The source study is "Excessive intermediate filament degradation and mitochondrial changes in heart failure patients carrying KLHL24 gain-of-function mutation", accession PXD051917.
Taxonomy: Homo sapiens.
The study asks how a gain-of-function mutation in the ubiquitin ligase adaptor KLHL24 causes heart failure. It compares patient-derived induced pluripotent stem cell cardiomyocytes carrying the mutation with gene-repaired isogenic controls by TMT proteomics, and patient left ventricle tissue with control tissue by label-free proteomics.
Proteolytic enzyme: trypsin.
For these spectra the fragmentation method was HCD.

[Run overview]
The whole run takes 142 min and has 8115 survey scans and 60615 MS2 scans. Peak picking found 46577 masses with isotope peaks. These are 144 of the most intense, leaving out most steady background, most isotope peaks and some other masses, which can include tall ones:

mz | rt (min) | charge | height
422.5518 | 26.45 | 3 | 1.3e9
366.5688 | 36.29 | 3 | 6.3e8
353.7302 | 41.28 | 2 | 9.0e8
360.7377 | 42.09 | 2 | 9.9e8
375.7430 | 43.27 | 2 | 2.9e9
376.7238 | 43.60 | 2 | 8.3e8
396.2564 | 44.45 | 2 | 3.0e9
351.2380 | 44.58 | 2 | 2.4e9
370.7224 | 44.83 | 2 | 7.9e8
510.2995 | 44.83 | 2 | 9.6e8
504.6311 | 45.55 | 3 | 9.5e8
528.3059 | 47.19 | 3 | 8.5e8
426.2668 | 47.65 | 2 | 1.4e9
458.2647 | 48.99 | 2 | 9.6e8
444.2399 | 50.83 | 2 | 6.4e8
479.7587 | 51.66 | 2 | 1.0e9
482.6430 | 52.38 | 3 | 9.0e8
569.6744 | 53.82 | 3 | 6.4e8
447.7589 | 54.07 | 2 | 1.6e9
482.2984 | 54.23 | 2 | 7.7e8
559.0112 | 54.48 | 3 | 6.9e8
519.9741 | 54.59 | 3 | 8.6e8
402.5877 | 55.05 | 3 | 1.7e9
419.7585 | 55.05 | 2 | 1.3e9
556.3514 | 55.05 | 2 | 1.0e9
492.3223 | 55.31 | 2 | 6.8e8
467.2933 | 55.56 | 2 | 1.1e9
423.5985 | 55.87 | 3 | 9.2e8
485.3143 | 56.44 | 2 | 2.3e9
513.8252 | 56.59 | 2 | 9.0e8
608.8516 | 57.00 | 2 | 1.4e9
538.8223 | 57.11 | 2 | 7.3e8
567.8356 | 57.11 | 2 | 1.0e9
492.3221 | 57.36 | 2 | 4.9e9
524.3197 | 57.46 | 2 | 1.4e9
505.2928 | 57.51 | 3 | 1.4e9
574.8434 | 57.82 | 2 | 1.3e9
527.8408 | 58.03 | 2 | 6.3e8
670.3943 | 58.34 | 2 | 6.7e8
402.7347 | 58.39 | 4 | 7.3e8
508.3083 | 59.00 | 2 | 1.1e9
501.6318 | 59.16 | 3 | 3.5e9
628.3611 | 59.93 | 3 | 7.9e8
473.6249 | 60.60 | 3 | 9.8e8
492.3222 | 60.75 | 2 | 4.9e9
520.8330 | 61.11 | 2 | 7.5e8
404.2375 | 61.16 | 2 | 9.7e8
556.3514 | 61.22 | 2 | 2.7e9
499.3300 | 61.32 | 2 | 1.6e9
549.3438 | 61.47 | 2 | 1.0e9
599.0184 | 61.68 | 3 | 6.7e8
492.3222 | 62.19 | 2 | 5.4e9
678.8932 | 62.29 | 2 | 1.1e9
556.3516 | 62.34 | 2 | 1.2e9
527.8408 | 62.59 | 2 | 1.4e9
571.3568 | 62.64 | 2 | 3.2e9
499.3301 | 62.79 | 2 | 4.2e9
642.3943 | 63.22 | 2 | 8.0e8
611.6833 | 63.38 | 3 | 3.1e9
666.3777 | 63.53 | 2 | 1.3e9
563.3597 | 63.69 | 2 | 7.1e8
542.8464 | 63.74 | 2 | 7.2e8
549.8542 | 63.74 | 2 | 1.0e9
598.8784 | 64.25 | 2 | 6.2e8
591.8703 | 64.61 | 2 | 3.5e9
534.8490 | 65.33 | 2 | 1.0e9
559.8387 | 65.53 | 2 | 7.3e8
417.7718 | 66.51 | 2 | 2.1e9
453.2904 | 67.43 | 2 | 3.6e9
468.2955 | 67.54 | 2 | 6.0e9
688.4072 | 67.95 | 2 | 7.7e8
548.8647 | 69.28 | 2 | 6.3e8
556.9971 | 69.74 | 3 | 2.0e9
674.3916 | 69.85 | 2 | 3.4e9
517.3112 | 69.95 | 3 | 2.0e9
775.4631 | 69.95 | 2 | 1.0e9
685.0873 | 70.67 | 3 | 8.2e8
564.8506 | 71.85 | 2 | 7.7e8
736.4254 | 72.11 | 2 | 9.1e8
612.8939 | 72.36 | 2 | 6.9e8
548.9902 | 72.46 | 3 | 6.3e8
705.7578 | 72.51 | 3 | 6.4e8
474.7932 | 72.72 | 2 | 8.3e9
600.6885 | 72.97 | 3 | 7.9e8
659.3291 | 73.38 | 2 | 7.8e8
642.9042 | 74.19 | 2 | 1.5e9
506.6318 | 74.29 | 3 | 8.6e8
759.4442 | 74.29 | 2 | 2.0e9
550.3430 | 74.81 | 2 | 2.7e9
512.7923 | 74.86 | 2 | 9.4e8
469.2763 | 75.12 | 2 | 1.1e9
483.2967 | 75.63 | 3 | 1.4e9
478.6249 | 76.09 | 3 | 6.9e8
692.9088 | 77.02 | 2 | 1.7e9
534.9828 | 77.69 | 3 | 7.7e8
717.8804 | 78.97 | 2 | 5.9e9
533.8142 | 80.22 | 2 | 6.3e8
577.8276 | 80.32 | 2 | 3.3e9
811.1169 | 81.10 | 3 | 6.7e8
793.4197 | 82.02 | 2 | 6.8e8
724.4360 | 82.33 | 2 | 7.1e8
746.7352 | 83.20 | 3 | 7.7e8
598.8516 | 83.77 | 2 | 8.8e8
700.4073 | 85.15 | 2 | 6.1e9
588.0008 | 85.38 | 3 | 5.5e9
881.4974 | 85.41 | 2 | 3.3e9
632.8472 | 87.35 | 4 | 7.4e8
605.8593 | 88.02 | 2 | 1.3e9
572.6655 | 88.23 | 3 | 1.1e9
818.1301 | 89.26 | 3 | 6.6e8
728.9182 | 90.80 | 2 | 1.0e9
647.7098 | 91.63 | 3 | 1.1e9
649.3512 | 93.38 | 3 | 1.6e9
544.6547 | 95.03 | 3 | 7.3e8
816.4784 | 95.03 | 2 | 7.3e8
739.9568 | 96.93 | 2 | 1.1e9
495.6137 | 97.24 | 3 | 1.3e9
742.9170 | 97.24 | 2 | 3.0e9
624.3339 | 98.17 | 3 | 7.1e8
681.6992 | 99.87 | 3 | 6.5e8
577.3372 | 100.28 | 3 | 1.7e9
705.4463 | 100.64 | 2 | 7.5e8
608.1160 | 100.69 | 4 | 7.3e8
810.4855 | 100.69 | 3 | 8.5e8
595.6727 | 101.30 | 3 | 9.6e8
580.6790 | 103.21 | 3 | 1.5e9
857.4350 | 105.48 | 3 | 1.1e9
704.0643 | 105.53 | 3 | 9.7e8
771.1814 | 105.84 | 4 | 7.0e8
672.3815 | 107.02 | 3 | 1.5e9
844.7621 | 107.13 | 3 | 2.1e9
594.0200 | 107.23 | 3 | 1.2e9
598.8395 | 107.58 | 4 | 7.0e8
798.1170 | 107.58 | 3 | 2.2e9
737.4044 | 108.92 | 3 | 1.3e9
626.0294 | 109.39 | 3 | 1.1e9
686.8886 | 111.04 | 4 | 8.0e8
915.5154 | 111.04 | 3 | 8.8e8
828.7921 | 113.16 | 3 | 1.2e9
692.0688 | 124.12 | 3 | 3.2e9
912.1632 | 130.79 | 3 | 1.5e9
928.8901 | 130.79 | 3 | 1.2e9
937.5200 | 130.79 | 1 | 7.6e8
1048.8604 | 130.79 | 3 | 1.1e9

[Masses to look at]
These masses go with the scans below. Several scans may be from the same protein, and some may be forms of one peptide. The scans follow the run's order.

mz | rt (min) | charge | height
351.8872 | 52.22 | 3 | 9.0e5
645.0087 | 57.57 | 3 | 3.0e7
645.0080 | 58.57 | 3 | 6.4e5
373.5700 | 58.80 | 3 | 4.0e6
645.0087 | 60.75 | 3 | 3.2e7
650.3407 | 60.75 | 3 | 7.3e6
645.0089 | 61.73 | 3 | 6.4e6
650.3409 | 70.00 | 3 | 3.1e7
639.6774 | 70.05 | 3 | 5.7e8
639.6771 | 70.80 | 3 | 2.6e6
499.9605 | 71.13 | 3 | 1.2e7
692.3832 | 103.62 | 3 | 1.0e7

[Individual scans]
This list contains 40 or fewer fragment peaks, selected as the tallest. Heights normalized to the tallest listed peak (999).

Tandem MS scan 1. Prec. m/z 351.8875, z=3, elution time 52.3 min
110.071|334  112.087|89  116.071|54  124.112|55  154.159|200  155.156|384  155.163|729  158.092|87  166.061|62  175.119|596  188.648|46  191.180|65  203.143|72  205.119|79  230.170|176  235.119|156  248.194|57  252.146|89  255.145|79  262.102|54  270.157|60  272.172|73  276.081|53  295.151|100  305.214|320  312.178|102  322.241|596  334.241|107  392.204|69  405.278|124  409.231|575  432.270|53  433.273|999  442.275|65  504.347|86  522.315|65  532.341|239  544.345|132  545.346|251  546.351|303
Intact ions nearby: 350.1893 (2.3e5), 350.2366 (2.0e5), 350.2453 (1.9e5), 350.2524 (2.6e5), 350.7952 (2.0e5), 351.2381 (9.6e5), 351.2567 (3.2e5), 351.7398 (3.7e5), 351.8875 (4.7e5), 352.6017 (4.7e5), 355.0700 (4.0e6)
ID: (+304.21)-GLGHPLR
Confidence: 0.70
Also possible: something else (prob. 0.30)
From: Endothelial PAS domain-containing protein 1 (EPAS1, Q99814), if the peptide is right
Peak labels:
110.071|334[imm H]  112.087|89[imm R-NH3]  116.071|54[?]  124.112|55[?]  154.159|200[?]  155.156|384[?]  155.163|729[?]  158.092|87[y(1)-NH3+]  166.061|62[?]  175.119|596[y(1)+]  188.648|46[?]  191.180|65[?]  203.143|72[?]  205.119|79[?]  230.170|176[?]  235.119|156[?]  248.194|57[?]  252.146|89[?]  255.145|79[?]  262.102|54[?]  270.157|60[?]  272.172|73[?]  276.081|53[?]  295.151|100[?]  305.214|320[tag ion]  312.178|102[?]  322.241|596[?]  334.241|107[a(1)+]  392.204|69[?]  405.278|124[?]  409.231|575[?]  432.270|53[?]  433.273|999[?]  442.275|65[?]  504.347|86[a(3)+]  522.315|65[y(4)+]  532.341|239[b(3)+]  544.345|132[?]  545.346|251[?]  546.351|303[?]

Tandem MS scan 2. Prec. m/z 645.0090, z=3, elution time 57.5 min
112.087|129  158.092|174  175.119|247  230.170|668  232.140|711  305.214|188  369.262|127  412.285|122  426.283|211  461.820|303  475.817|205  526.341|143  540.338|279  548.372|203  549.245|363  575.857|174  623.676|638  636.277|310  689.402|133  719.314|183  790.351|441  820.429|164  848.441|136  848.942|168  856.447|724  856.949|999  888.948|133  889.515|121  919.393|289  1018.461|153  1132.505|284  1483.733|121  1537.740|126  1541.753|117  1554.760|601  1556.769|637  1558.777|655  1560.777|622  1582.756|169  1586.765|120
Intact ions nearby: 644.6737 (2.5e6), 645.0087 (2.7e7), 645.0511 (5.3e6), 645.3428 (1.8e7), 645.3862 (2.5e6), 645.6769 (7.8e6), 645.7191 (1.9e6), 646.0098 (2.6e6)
ID: (+304.21)-K(+304.21)NVEAM(+15.99)SGMEGR
Confidence: 0.99
From: Troponin I, slow skeletal muscle (TNNI1, P19237)
Peak labels:
112.087|129[imm R-NH3]  158.092|174[y(1)-NH3+]  175.119|247[y(1)+]  230.170|668[?]  232.140|711[y(2)+]  305.214|188[tag ion]  369.262|127[b(1)++]  412.285|122[?]  426.283|211[b(2)++]  461.820|303[?]  475.817|205[b(3)++]  526.341|143[?]  540.338|279[b(4)++]  548.372|203[?]  549.245|363[y(5)+]  575.857|174[b(5)++]  623.676|638[precursor-CH4SO+++]  636.277|310[y(6)+]  689.402|133[?]  719.314|183[y(7)-CH4SO+]  790.351|441[y(8)-CH4SO+]  820.429|164[?]  848.441|136[?]  848.942|168[?]  856.447|724[?]  856.949|999[?]  888.948|133[?]  889.515|121[?]  919.393|289[y(9)-CH4SO+]  1018.461|153[y(10)-CH4SO+]  1132.505|284[y(11)-CH4SO+]  1483.733|121[?]  1537.740|126[?]  1541.753|117[?]  1554.760|601[?]  1556.769|637[?]  1558.777|655[?]  1560.777|622[?]  1582.756|169[?]  1586.765|120[?]

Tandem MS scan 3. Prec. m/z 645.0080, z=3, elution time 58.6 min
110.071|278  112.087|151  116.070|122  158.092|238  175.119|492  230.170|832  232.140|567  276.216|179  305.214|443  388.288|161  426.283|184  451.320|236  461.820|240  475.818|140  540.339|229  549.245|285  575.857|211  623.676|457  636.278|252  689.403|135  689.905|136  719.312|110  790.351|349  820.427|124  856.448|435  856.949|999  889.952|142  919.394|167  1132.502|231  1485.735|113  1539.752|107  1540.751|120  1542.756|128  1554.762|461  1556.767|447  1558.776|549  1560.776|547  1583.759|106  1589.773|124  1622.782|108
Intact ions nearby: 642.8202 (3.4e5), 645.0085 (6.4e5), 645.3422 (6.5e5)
Same precursor as scan 2. Shared peaks include scan 2's b(2)++, b(3)++, b(4)++, b(5)++, y(1)+, y(2)+, y(5)+ and y(6)+.
ID: (+304.21)-K(+304.21)NVEAM(+15.99)SGMEGR
Confidence: 0.99
From: Troponin I, slow skeletal muscle (TNNI1, P19237)
Peak labels:
110.071|278[?]  112.087|151[imm R-NH3]  116.070|122[?]  158.092|238[y(1)-NH3+]  175.119|492[y(1)+]  230.170|832[?]  232.140|567[y(2)+]  276.216|179[?]  305.214|443[tag ion]  388.288|161[?]  426.283|184[b(2)++]  451.320|236[?]  461.820|240[?]  475.818|140[b(3)++]  540.339|229[b(4)++]  549.245|285[y(5)+]  575.857|211[b(5)++]  623.676|457[precursor-CH4SO+++]  636.278|252[y(6)+]  689.403|135[?]  689.905|136[?]  719.312|110[y(7)-CH4SO+]  790.351|349[y(8)-CH4SO+]  820.427|124[?]  856.448|435[?]  856.949|999[?]  889.952|142[?]  919.394|167[y(9)-CH4SO+]  1132.502|231[y(11)-CH4SO+]  1485.735|113[?]  1539.752|107[?]  1540.751|120[?]  1542.756|128[?]  1554.762|461[?]  1556.767|447[?]  1558.776|549[?]  1560.776|547[?]  1583.759|106[?]  1589.773|124[?]  1622.782|108[?]

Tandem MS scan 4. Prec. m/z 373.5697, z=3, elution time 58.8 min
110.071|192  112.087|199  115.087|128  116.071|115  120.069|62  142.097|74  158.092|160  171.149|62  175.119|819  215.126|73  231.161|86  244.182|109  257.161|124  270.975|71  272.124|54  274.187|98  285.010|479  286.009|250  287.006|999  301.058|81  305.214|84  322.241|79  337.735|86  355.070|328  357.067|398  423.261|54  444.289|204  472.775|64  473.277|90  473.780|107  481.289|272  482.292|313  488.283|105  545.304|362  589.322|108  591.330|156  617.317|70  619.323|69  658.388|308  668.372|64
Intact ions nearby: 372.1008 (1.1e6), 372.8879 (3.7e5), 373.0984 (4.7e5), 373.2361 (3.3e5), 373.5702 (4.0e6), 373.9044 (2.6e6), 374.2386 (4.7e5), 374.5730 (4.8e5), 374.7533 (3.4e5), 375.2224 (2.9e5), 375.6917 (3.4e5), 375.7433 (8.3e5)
ID: (+304.21)-RIGDVVR
Confidence: 0.90
Also possible: (+304.21)-RLGDVVR (prob. 0.10)
From: Ras-related protein Rab-34 (RAB34, Q9BZG1) (or a close relative)
Peak labels for the first candidate:
110.071|192[?]  112.087|199[imm R-NH3]  115.087|128[?]  116.071|115[?]  120.069|62[?]  142.097|74[?]  158.092|160[y(1)-NH3+]  171.149|62[?]  175.119|819[y(1)+]  215.126|73[?]  231.161|86[b(1)++]  244.182|109[?]  257.161|124[y(2)-NH3+]  270.975|71[?]  272.124|54[internal-GDV]  274.187|98[y(2)+]  285.010|479[?]  286.009|250[?]  287.006|999[?]  301.058|81[?]  305.214|84[tag ion]  322.241|79[?]  337.735|86[?]  355.070|328[?]  357.067|398[?]  423.261|54[b(5)++]  444.289|204[?]  472.775|64[?]  473.277|90[?]  473.780|107[?]  481.289|272[?]  482.292|313[?]  488.283|105[y(4)+]  545.304|362[y(5)+]  589.322|108[?]  591.330|156[?]  617.317|70[?]  619.323|69[?]  658.388|308[y(6)+]  668.372|64[?]

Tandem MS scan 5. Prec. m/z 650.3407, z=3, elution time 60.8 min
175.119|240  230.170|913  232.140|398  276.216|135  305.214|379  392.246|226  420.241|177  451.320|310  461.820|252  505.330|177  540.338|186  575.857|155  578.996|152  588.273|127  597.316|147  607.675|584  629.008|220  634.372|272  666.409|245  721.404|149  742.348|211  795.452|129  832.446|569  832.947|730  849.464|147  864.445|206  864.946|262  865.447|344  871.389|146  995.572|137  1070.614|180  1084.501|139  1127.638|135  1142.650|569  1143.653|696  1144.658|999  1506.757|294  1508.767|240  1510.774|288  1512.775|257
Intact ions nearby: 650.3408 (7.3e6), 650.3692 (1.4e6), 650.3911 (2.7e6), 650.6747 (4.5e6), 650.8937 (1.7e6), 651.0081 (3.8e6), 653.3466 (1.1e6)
Compared with scan 2, the neutral mass is about 16.00 Da heavier. Recurring here: scan 2's b(4)++, b(5)++, y(1)+ and y(2)+.
ID: (+304.21)-K(+304.21)NVEAM(+15.99)SGM(+15.99)EGR
Confidence: 0.90
From: Troponin I, slow skeletal muscle (TNNI1, P19237)
Peak labels:
175.119|240[y(1)+]  230.170|913[?]  232.140|398[y(2)+]  276.216|135[?]  305.214|379[tag ion]  392.246|226[?]  420.241|177[?]  451.320|310[?]  461.820|252[?]  505.330|177[?]  540.338|186[b(4)++]  575.857|155[b(5)++]  578.996|152[?]  588.273|127[y(6)-CH4SO+]  597.316|147[?]  607.675|584[?]  629.008|220[precursor-CH4SO+++]  634.372|272[?]  666.409|245[?]  721.404|149[b(8)++]  742.348|211[?]  795.452|129[?]  832.446|569[?]  832.947|730[?]  849.464|147[?]  864.445|206[?]  864.946|262[?]  865.447|344[?]  871.389|146[?]  995.572|137[?]  1070.614|180[?]  1084.501|139[?]  1127.638|135[?]  1142.650|569[?]  1143.653|696[?]  1144.658|999[?]  1506.757|294[?]  1508.767|240[?]  1510.774|288[?]  1512.775|257[?]

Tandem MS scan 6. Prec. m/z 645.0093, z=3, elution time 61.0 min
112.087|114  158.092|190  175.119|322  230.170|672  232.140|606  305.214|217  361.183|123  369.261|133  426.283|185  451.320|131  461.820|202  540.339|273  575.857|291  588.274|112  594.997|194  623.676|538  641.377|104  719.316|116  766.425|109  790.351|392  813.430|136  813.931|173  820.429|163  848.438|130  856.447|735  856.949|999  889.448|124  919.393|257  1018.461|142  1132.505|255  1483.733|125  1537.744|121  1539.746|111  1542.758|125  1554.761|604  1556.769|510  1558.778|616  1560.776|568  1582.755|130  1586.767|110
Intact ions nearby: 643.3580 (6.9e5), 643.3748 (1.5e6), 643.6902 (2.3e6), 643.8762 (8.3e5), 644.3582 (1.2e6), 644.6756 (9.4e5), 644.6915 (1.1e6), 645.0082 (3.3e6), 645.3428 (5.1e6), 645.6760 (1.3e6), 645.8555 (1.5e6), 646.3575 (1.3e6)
The same precursor as scan 2, but 3 min later. A modification may sit on another residue here, which would move the fragments between the two sites. Recurring here: that scan's b(1)++, b(2)++, b(4)++, b(5)++, y(1)+ and y(2)+.
ID: (+304.21)-K(+304.21)NVEAMSGM(+15.99)EGR
Confidence: 0.60
Also possible: (+304.21)-K(+304.21)NVEAM(+15.99)SGMEGR (prob. 0.35)
From: Troponin I, slow skeletal muscle (TNNI1, P19237)
Peak labels for the first candidate:
112.087|114[imm R-NH3]  158.092|190[y(1)-NH3+]  175.119|322[y(1)+]  230.170|672[?]  232.140|606[y(2)+]  305.214|217[tag ion]  361.183|123[y(3)+]  369.261|133[b(1)++]  426.283|185[b(2)++]  451.320|131[?]  461.820|202[?]  540.339|273[b(4)++]  575.857|291[b(5)++]  588.274|112[y(6)-CH4SO+]  594.997|194[?]  623.676|538[precursor-CH4SO+++]  641.377|104[b(6)++]  719.316|116[y(7)-CH4SO+]  766.425|109[?]  790.351|392[y(8)-CH4SO+]  813.430|136[?]  813.931|173[?]  820.429|163[?]  848.438|130[?]  856.447|735[?]  856.949|999[?]  889.448|124[?]  919.393|257[y(9)-CH4SO+]  1018.461|142[y(10)-CH4SO+]  1132.505|255[y(11)-CH4SO+]  1483.733|125[?]  1537.744|121[?]  1539.746|111[?]  1542.758|125[?]  1554.761|604[?]  1556.769|510[?]  1558.778|616[?]  1560.776|568[?]  1582.755|130[?]  1586.767|110[?]

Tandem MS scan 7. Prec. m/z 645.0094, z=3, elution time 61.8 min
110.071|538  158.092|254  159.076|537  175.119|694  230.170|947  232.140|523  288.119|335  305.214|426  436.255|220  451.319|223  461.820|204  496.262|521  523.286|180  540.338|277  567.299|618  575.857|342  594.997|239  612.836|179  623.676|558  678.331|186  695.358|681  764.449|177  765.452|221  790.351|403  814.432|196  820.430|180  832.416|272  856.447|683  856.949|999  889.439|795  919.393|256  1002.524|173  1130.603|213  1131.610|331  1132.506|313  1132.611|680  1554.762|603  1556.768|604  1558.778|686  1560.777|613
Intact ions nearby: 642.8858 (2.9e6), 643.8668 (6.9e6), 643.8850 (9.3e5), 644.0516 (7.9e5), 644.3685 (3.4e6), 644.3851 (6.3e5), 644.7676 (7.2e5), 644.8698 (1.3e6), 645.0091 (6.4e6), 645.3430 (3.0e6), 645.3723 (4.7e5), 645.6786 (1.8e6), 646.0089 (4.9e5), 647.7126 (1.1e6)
Same precursor as scan 2, but 4 min later. Recurring here: that scan's b(4)++, b(5)++, y(1)+ and y(2)+.
ID: (+304.21)-K(+304.21)NVEAM(+15.99)SGMEGR
Confidence: 0.75
Also possible: (+304.21)-K(+304.21)NVEAMSGM(+15.99)EGR (prob. 0.15)
From: Troponin I, slow skeletal muscle (TNNI1, P19237)
Peak labels for the first candidate:
110.071|538[?]  158.092|254[y(1)-NH3+]  159.076|537[?]  175.119|694[y(1)+]  230.170|947[?]  232.140|523[y(2)+]  288.119|335[?]  305.214|426[tag ion]  436.255|220[?]  451.319|223[?]  461.820|204[?]  496.262|521[?]  523.286|180[?]  540.338|277[b(4)++]  567.299|618[?]  575.857|342[b(5)++]  594.997|239[?]  612.836|179[?]  623.676|558[precursor-CH4SO+++]  678.331|186[?]  695.358|681[?]  764.449|177[?]  765.452|221[?]  790.351|403[y(8)-CH4SO+]  814.432|196[?]  820.430|180[?]  832.416|272[?]  856.447|683[?]  856.949|999[?]  889.439|795[?]  919.393|256[y(9)-CH4SO+]  1002.524|173[?]  1130.603|213[?]  1131.610|331[?]  1132.506|313[y(11)-CH4SO+]  1132.611|680[?]  1554.762|603[?]  1556.768|604[?]  1558.778|686[?]  1560.777|613[?]

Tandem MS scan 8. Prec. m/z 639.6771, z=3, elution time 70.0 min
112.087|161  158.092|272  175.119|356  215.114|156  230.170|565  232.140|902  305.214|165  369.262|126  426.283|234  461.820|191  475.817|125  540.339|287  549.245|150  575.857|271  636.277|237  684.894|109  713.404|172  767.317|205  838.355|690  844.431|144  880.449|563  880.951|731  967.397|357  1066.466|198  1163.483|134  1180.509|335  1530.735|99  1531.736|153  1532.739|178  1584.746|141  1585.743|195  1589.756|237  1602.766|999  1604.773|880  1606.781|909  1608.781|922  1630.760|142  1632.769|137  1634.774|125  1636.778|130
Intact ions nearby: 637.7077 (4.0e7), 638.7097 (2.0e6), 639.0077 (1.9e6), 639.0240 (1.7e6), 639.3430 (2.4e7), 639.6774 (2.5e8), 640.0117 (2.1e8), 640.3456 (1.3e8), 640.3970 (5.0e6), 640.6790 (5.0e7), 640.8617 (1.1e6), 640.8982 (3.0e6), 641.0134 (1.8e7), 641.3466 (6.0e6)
Relative to scan 3, this peptide measures about 15.99 Da lighter. Recurring here: that scan's b(2)++, b(3)++, b(4)++, b(5)++, y(1)+, y(2)+, y(5)+ and y(6)+.
ID: (+304.21)-K(+304.21)NVEAMSGMEGR
Confidence: 0.99
From: Troponin I, slow skeletal muscle (TNNI1, P19237)
Peak labels:
112.087|161[imm R-NH3]  158.092|272[y(1)-NH3+]  175.119|356[y(1)+]  215.114|156[y(2)-NH3+]  230.170|565[?]  232.140|902[y(2)+]  305.214|165[tag ion]  369.262|126[b(1)++]  426.283|234[b(2)++]  461.820|191[?]  475.817|125[b(3)++]  540.339|287[b(4)++]  549.245|150[y(5)+]  575.857|271[b(5)++]  636.277|237[y(6)+]  684.894|109[b(7)++]  713.404|172[b(8)++]  767.317|205[y(7)+]  838.355|690[y(8)+]  844.431|144[?]  880.449|563[?]  880.951|731[?]  967.397|357[y(9)+]  1066.466|198[y(10)+]  1163.483|134[y(11)-NH3+]  1180.509|335[y(11)+]  1530.735|99[?]  1531.736|153[?]  1532.739|178[?]  1584.746|141[?]  1585.743|195[?]  1589.756|237[?]  1602.766|999[?]  1604.773|880[?]  1606.781|909[?]  1608.781|922[?]  1630.760|142[?]  1632.769|137[?]  1634.774|125[?]  1636.778|130[?]

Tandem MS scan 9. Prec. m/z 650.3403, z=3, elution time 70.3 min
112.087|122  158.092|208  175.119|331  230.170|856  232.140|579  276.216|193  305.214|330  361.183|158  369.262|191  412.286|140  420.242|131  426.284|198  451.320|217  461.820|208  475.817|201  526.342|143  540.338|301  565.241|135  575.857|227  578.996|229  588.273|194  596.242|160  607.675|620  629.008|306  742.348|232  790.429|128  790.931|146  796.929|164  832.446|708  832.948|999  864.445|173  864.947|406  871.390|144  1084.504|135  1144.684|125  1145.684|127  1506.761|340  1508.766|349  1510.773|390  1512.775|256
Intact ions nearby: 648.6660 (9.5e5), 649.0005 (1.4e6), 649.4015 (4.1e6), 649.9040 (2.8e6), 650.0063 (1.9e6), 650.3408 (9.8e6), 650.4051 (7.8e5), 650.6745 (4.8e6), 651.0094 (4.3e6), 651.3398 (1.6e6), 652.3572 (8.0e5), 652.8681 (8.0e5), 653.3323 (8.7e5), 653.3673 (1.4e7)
Same precursor as scan 5, but 9 min later. The peaks in common include that scan's b(4)++, b(5)++, y(1)+ and y(2)+.
ID: (+304.21)-K(+304.21)NVEAM(+15.99)SGM(+15.99)EGR
Confidence: 0.99
From: Troponin I, slow skeletal muscle (TNNI1, P19237)
Peak labels:
112.087|122[imm R-NH3]  158.092|208[y(1)-NH3+]  175.119|331[y(1)+]  230.170|856[?]  232.140|579[y(2)+]  276.216|193[?]  305.214|330[tag ion]  361.183|158[y(3)+]  369.262|191[b(1)++]  412.286|140[?]  420.242|131[?]  426.284|198[b(2)++]  451.320|217[?]  461.820|208[?]  475.817|201[b(3)++]  526.342|143[?]  540.338|301[b(4)++]  565.241|135[y(5)+]  575.857|227[b(5)++]  578.996|229[?]  588.273|194[y(6)-CH4SO+]  596.242|160[?]  607.675|620[?]  629.008|306[precursor-CH4SO+++]  742.348|232[?]  790.429|128[?]  790.931|146[?]  796.929|164[?]  832.446|708[?]  832.948|999[?]  864.445|173[?]  864.947|406[?]  871.390|144[?]  1084.504|135[?]  1144.684|125[?]  1145.684|127[?]  1506.761|340[?]  1508.766|349[?]  1510.773|390[?]  1512.775|256[?]

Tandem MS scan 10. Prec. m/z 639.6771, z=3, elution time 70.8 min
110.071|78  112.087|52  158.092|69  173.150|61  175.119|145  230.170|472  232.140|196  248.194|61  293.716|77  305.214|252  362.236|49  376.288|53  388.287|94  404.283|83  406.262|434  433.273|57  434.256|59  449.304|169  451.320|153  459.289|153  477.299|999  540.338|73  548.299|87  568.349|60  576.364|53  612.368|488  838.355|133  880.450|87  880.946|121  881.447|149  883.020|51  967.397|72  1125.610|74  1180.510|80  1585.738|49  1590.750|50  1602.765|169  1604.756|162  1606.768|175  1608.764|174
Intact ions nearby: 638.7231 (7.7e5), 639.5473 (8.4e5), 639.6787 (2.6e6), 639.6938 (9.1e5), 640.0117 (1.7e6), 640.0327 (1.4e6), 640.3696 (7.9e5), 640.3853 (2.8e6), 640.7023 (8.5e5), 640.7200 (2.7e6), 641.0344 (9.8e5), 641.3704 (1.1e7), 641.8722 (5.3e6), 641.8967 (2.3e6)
The same precursor as scan 8. The peaks in common include scan 8's b(4)++, y(1)+, y(2)+, y(8)+, y(9)+ and y(11)+.
ID: (+304.21)-K(+304.21)NVEAMSGMEGR
Confidence: 0.90
From: Troponin I, slow skeletal muscle (TNNI1, P19237)
Peak labels:
110.071|78[?]  112.087|52[imm R-NH3]  158.092|69[y(1)-NH3+]  173.150|61[?]  175.119|145[y(1)+]  230.170|472[?]  232.140|196[y(2)+]  248.194|61[?]  293.716|77[?]  305.214|252[tag ion]  362.236|49[?]  376.288|53[?]  388.287|94[?]  404.283|83[?]  406.262|434[?]  433.273|57[?]  434.256|59[?]  449.304|169[?]  451.320|153[?]  459.289|153[?]  477.299|999[?]  540.338|73[b(4)++]  548.299|87[?]  568.349|60[?]  576.364|53[?]  612.368|488[?]  838.355|133[y(8)+]  880.450|87[?]  880.946|121[?]  881.447|149[?]  883.020|51[?]  967.397|72[y(9)+]  1125.610|74[?]  1180.510|80[y(11)+]  1585.738|49[?]  1590.750|50[?]  1602.765|169[?]  1604.756|162[?]  1606.768|175[?]  1608.764|174[?]

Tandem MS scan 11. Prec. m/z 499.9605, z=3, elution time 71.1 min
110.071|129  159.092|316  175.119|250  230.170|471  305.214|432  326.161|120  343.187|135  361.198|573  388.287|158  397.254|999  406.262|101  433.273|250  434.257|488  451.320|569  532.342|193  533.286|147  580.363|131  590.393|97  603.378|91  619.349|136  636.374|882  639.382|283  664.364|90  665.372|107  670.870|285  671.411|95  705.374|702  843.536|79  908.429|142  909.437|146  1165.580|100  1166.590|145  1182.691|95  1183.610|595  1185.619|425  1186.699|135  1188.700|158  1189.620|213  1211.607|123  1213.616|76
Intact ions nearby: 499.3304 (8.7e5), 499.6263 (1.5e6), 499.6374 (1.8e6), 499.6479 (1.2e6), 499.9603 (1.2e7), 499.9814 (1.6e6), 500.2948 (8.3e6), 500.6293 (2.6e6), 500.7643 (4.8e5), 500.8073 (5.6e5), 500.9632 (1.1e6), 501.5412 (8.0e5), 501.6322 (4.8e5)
ID: (+304.21)-EVGDWRK(+304.21)
Confidence: 0.85
Also possible: something else (prob. 0.15)
From: Troponin I, slow skeletal muscle (TNNI1, P19237) (or a close relative)
Peak labels:
110.071|129[?]  159.092|316[imm W]  175.119|250[?]  230.170|471[?]  305.214|432[tag ion]  326.161|120[?]  343.187|135[?]  361.198|573[?]  388.287|158[?]  397.254|999[y(3)++]  406.262|101[a(1)+]  433.273|250[?]  434.257|488[b(1)+]  451.320|569[y(1)+]  532.342|193[?]  533.286|147[?]  580.363|131[?]  590.393|97[y(2)-NH3+]  603.378|91[?]  619.349|136[?]  636.374|882[?]  639.382|283[?]  664.364|90[?]  665.372|107[?]  670.870|285[?]  671.411|95[?]  705.374|702[b(4)+]  843.536|79[?]  908.429|142[?]  909.437|146[?]  1165.580|100[?]  1166.590|145[?]  1182.691|95[?]  1183.610|595[?]  1185.619|425[?]  1186.699|135[?]  1188.700|158[?]  1189.620|213[?]  1211.607|123[?]  1213.616|76[?]

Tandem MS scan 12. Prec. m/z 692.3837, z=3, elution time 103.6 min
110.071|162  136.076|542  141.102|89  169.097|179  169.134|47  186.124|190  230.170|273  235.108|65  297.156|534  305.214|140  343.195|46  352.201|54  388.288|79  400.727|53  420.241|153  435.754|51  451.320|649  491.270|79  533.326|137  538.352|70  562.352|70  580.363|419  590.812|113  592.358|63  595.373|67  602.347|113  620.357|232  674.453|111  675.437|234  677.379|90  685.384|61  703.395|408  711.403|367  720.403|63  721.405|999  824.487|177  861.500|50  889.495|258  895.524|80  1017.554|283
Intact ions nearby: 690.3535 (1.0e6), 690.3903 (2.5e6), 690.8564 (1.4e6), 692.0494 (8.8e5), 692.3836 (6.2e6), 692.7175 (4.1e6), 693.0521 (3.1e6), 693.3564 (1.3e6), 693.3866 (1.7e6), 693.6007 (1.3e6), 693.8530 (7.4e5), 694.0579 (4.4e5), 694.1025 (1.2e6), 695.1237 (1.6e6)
ID: (+304.21)-DLSTPAQYALMEK(+304.21)
Confidence: 0.99
From: Ras-related protein Rab-34 (RAB34, Q9BZG1)
Peak labels:
110.071|162[?]  136.076|542[imm Y]  141.102|89[internal-PA-CO]  169.097|179[internal-PA]  169.134|47[?]  186.124|190[?]  230.170|273[?]  235.108|65[internal-YA]  297.156|534[internal-PAQ]  305.214|140[tag ion]  343.195|46[?]  352.201|54[?]  388.288|79[?]  400.727|53[?]  420.241|153[b(1)+]  435.754|51[?]  451.320|649[y(1)+]  491.270|79[?]  533.326|137[b(2)+]  538.352|70[?]  562.352|70[y(2)-H2O+]  580.363|419[y(2)+]  590.812|113[?]  592.358|63[a(3)+]  595.373|67[?]  602.347|113[b(3)-H2O+]  620.357|232[b(3)+]  674.453|111[?]  675.437|234[?]  677.379|90[?]  685.384|61[?]  703.395|408[b(4)-H2O+]  711.403|367[y(3)+]  720.403|63[?]  721.405|999[b(4)+]  824.487|177[y(4)+]  861.500|50[a(6)+]  889.495|258[b(6)+]  895.524|80[y(5)+]  1017.554|283[b(7)+]

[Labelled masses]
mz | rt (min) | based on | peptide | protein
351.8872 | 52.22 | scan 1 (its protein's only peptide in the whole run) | (+304.21)-GLGHPLR (uncertain) | EPAS1, if the peptide is right (rests on one peptide)
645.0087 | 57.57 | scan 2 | (+304.21)-K(+304.21)NVEAM(+15.99)SGMEGR | TNNI1
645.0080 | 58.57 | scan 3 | (+304.21)-K(+304.21)NVEAM(+15.99)SGMEGR | TNNI1
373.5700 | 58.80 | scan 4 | (+304.21)-RIGDVVR | RAB34 (or a close relative)
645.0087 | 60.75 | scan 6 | (+304.21)-K(+304.21)NVEAMSGM(+15.99)EGR (site uncertain) | TNNI1
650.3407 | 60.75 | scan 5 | (+304.21)-K(+304.21)NVEAM(+15.99)SGM(+15.99)EGR | TNNI1
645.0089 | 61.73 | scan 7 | (+304.21)-K(+304.21)NVEAM(+15.99)SGMEGR (site uncertain) | TNNI1
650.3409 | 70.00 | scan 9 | (+304.21)-K(+304.21)NVEAM(+15.99)SGM(+15.99)EGR | TNNI1
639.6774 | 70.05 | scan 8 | (+304.21)-K(+304.21)NVEAMSGMEGR | TNNI1
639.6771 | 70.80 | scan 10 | (+304.21)-K(+304.21)NVEAMSGMEGR | TNNI1
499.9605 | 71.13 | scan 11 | (+304.21)-EVGDWRK(+304.21) | TNNI1 (or a close relative)
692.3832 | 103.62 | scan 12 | (+304.21)-DLSTPAQYALMEK(+304.21) | RAB34

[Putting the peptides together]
- Scans 2, 3, 5, 6, 7, 8, 9, 10 and 11: 2 peptides of Troponin I, slow skeletal muscle (TNNI1, P19237). These scans cover residues 157-174 of its 187 residues. 1 of the peptides could also come from a close relative.
- Scans 4 and 12: 2 peptides of Ras-related protein Rab-34 (RAB34, Q9BZG1). These scans cover residues 169-181 and 232-238 of its 259 residues. 1 of the peptides could also come from a close relative.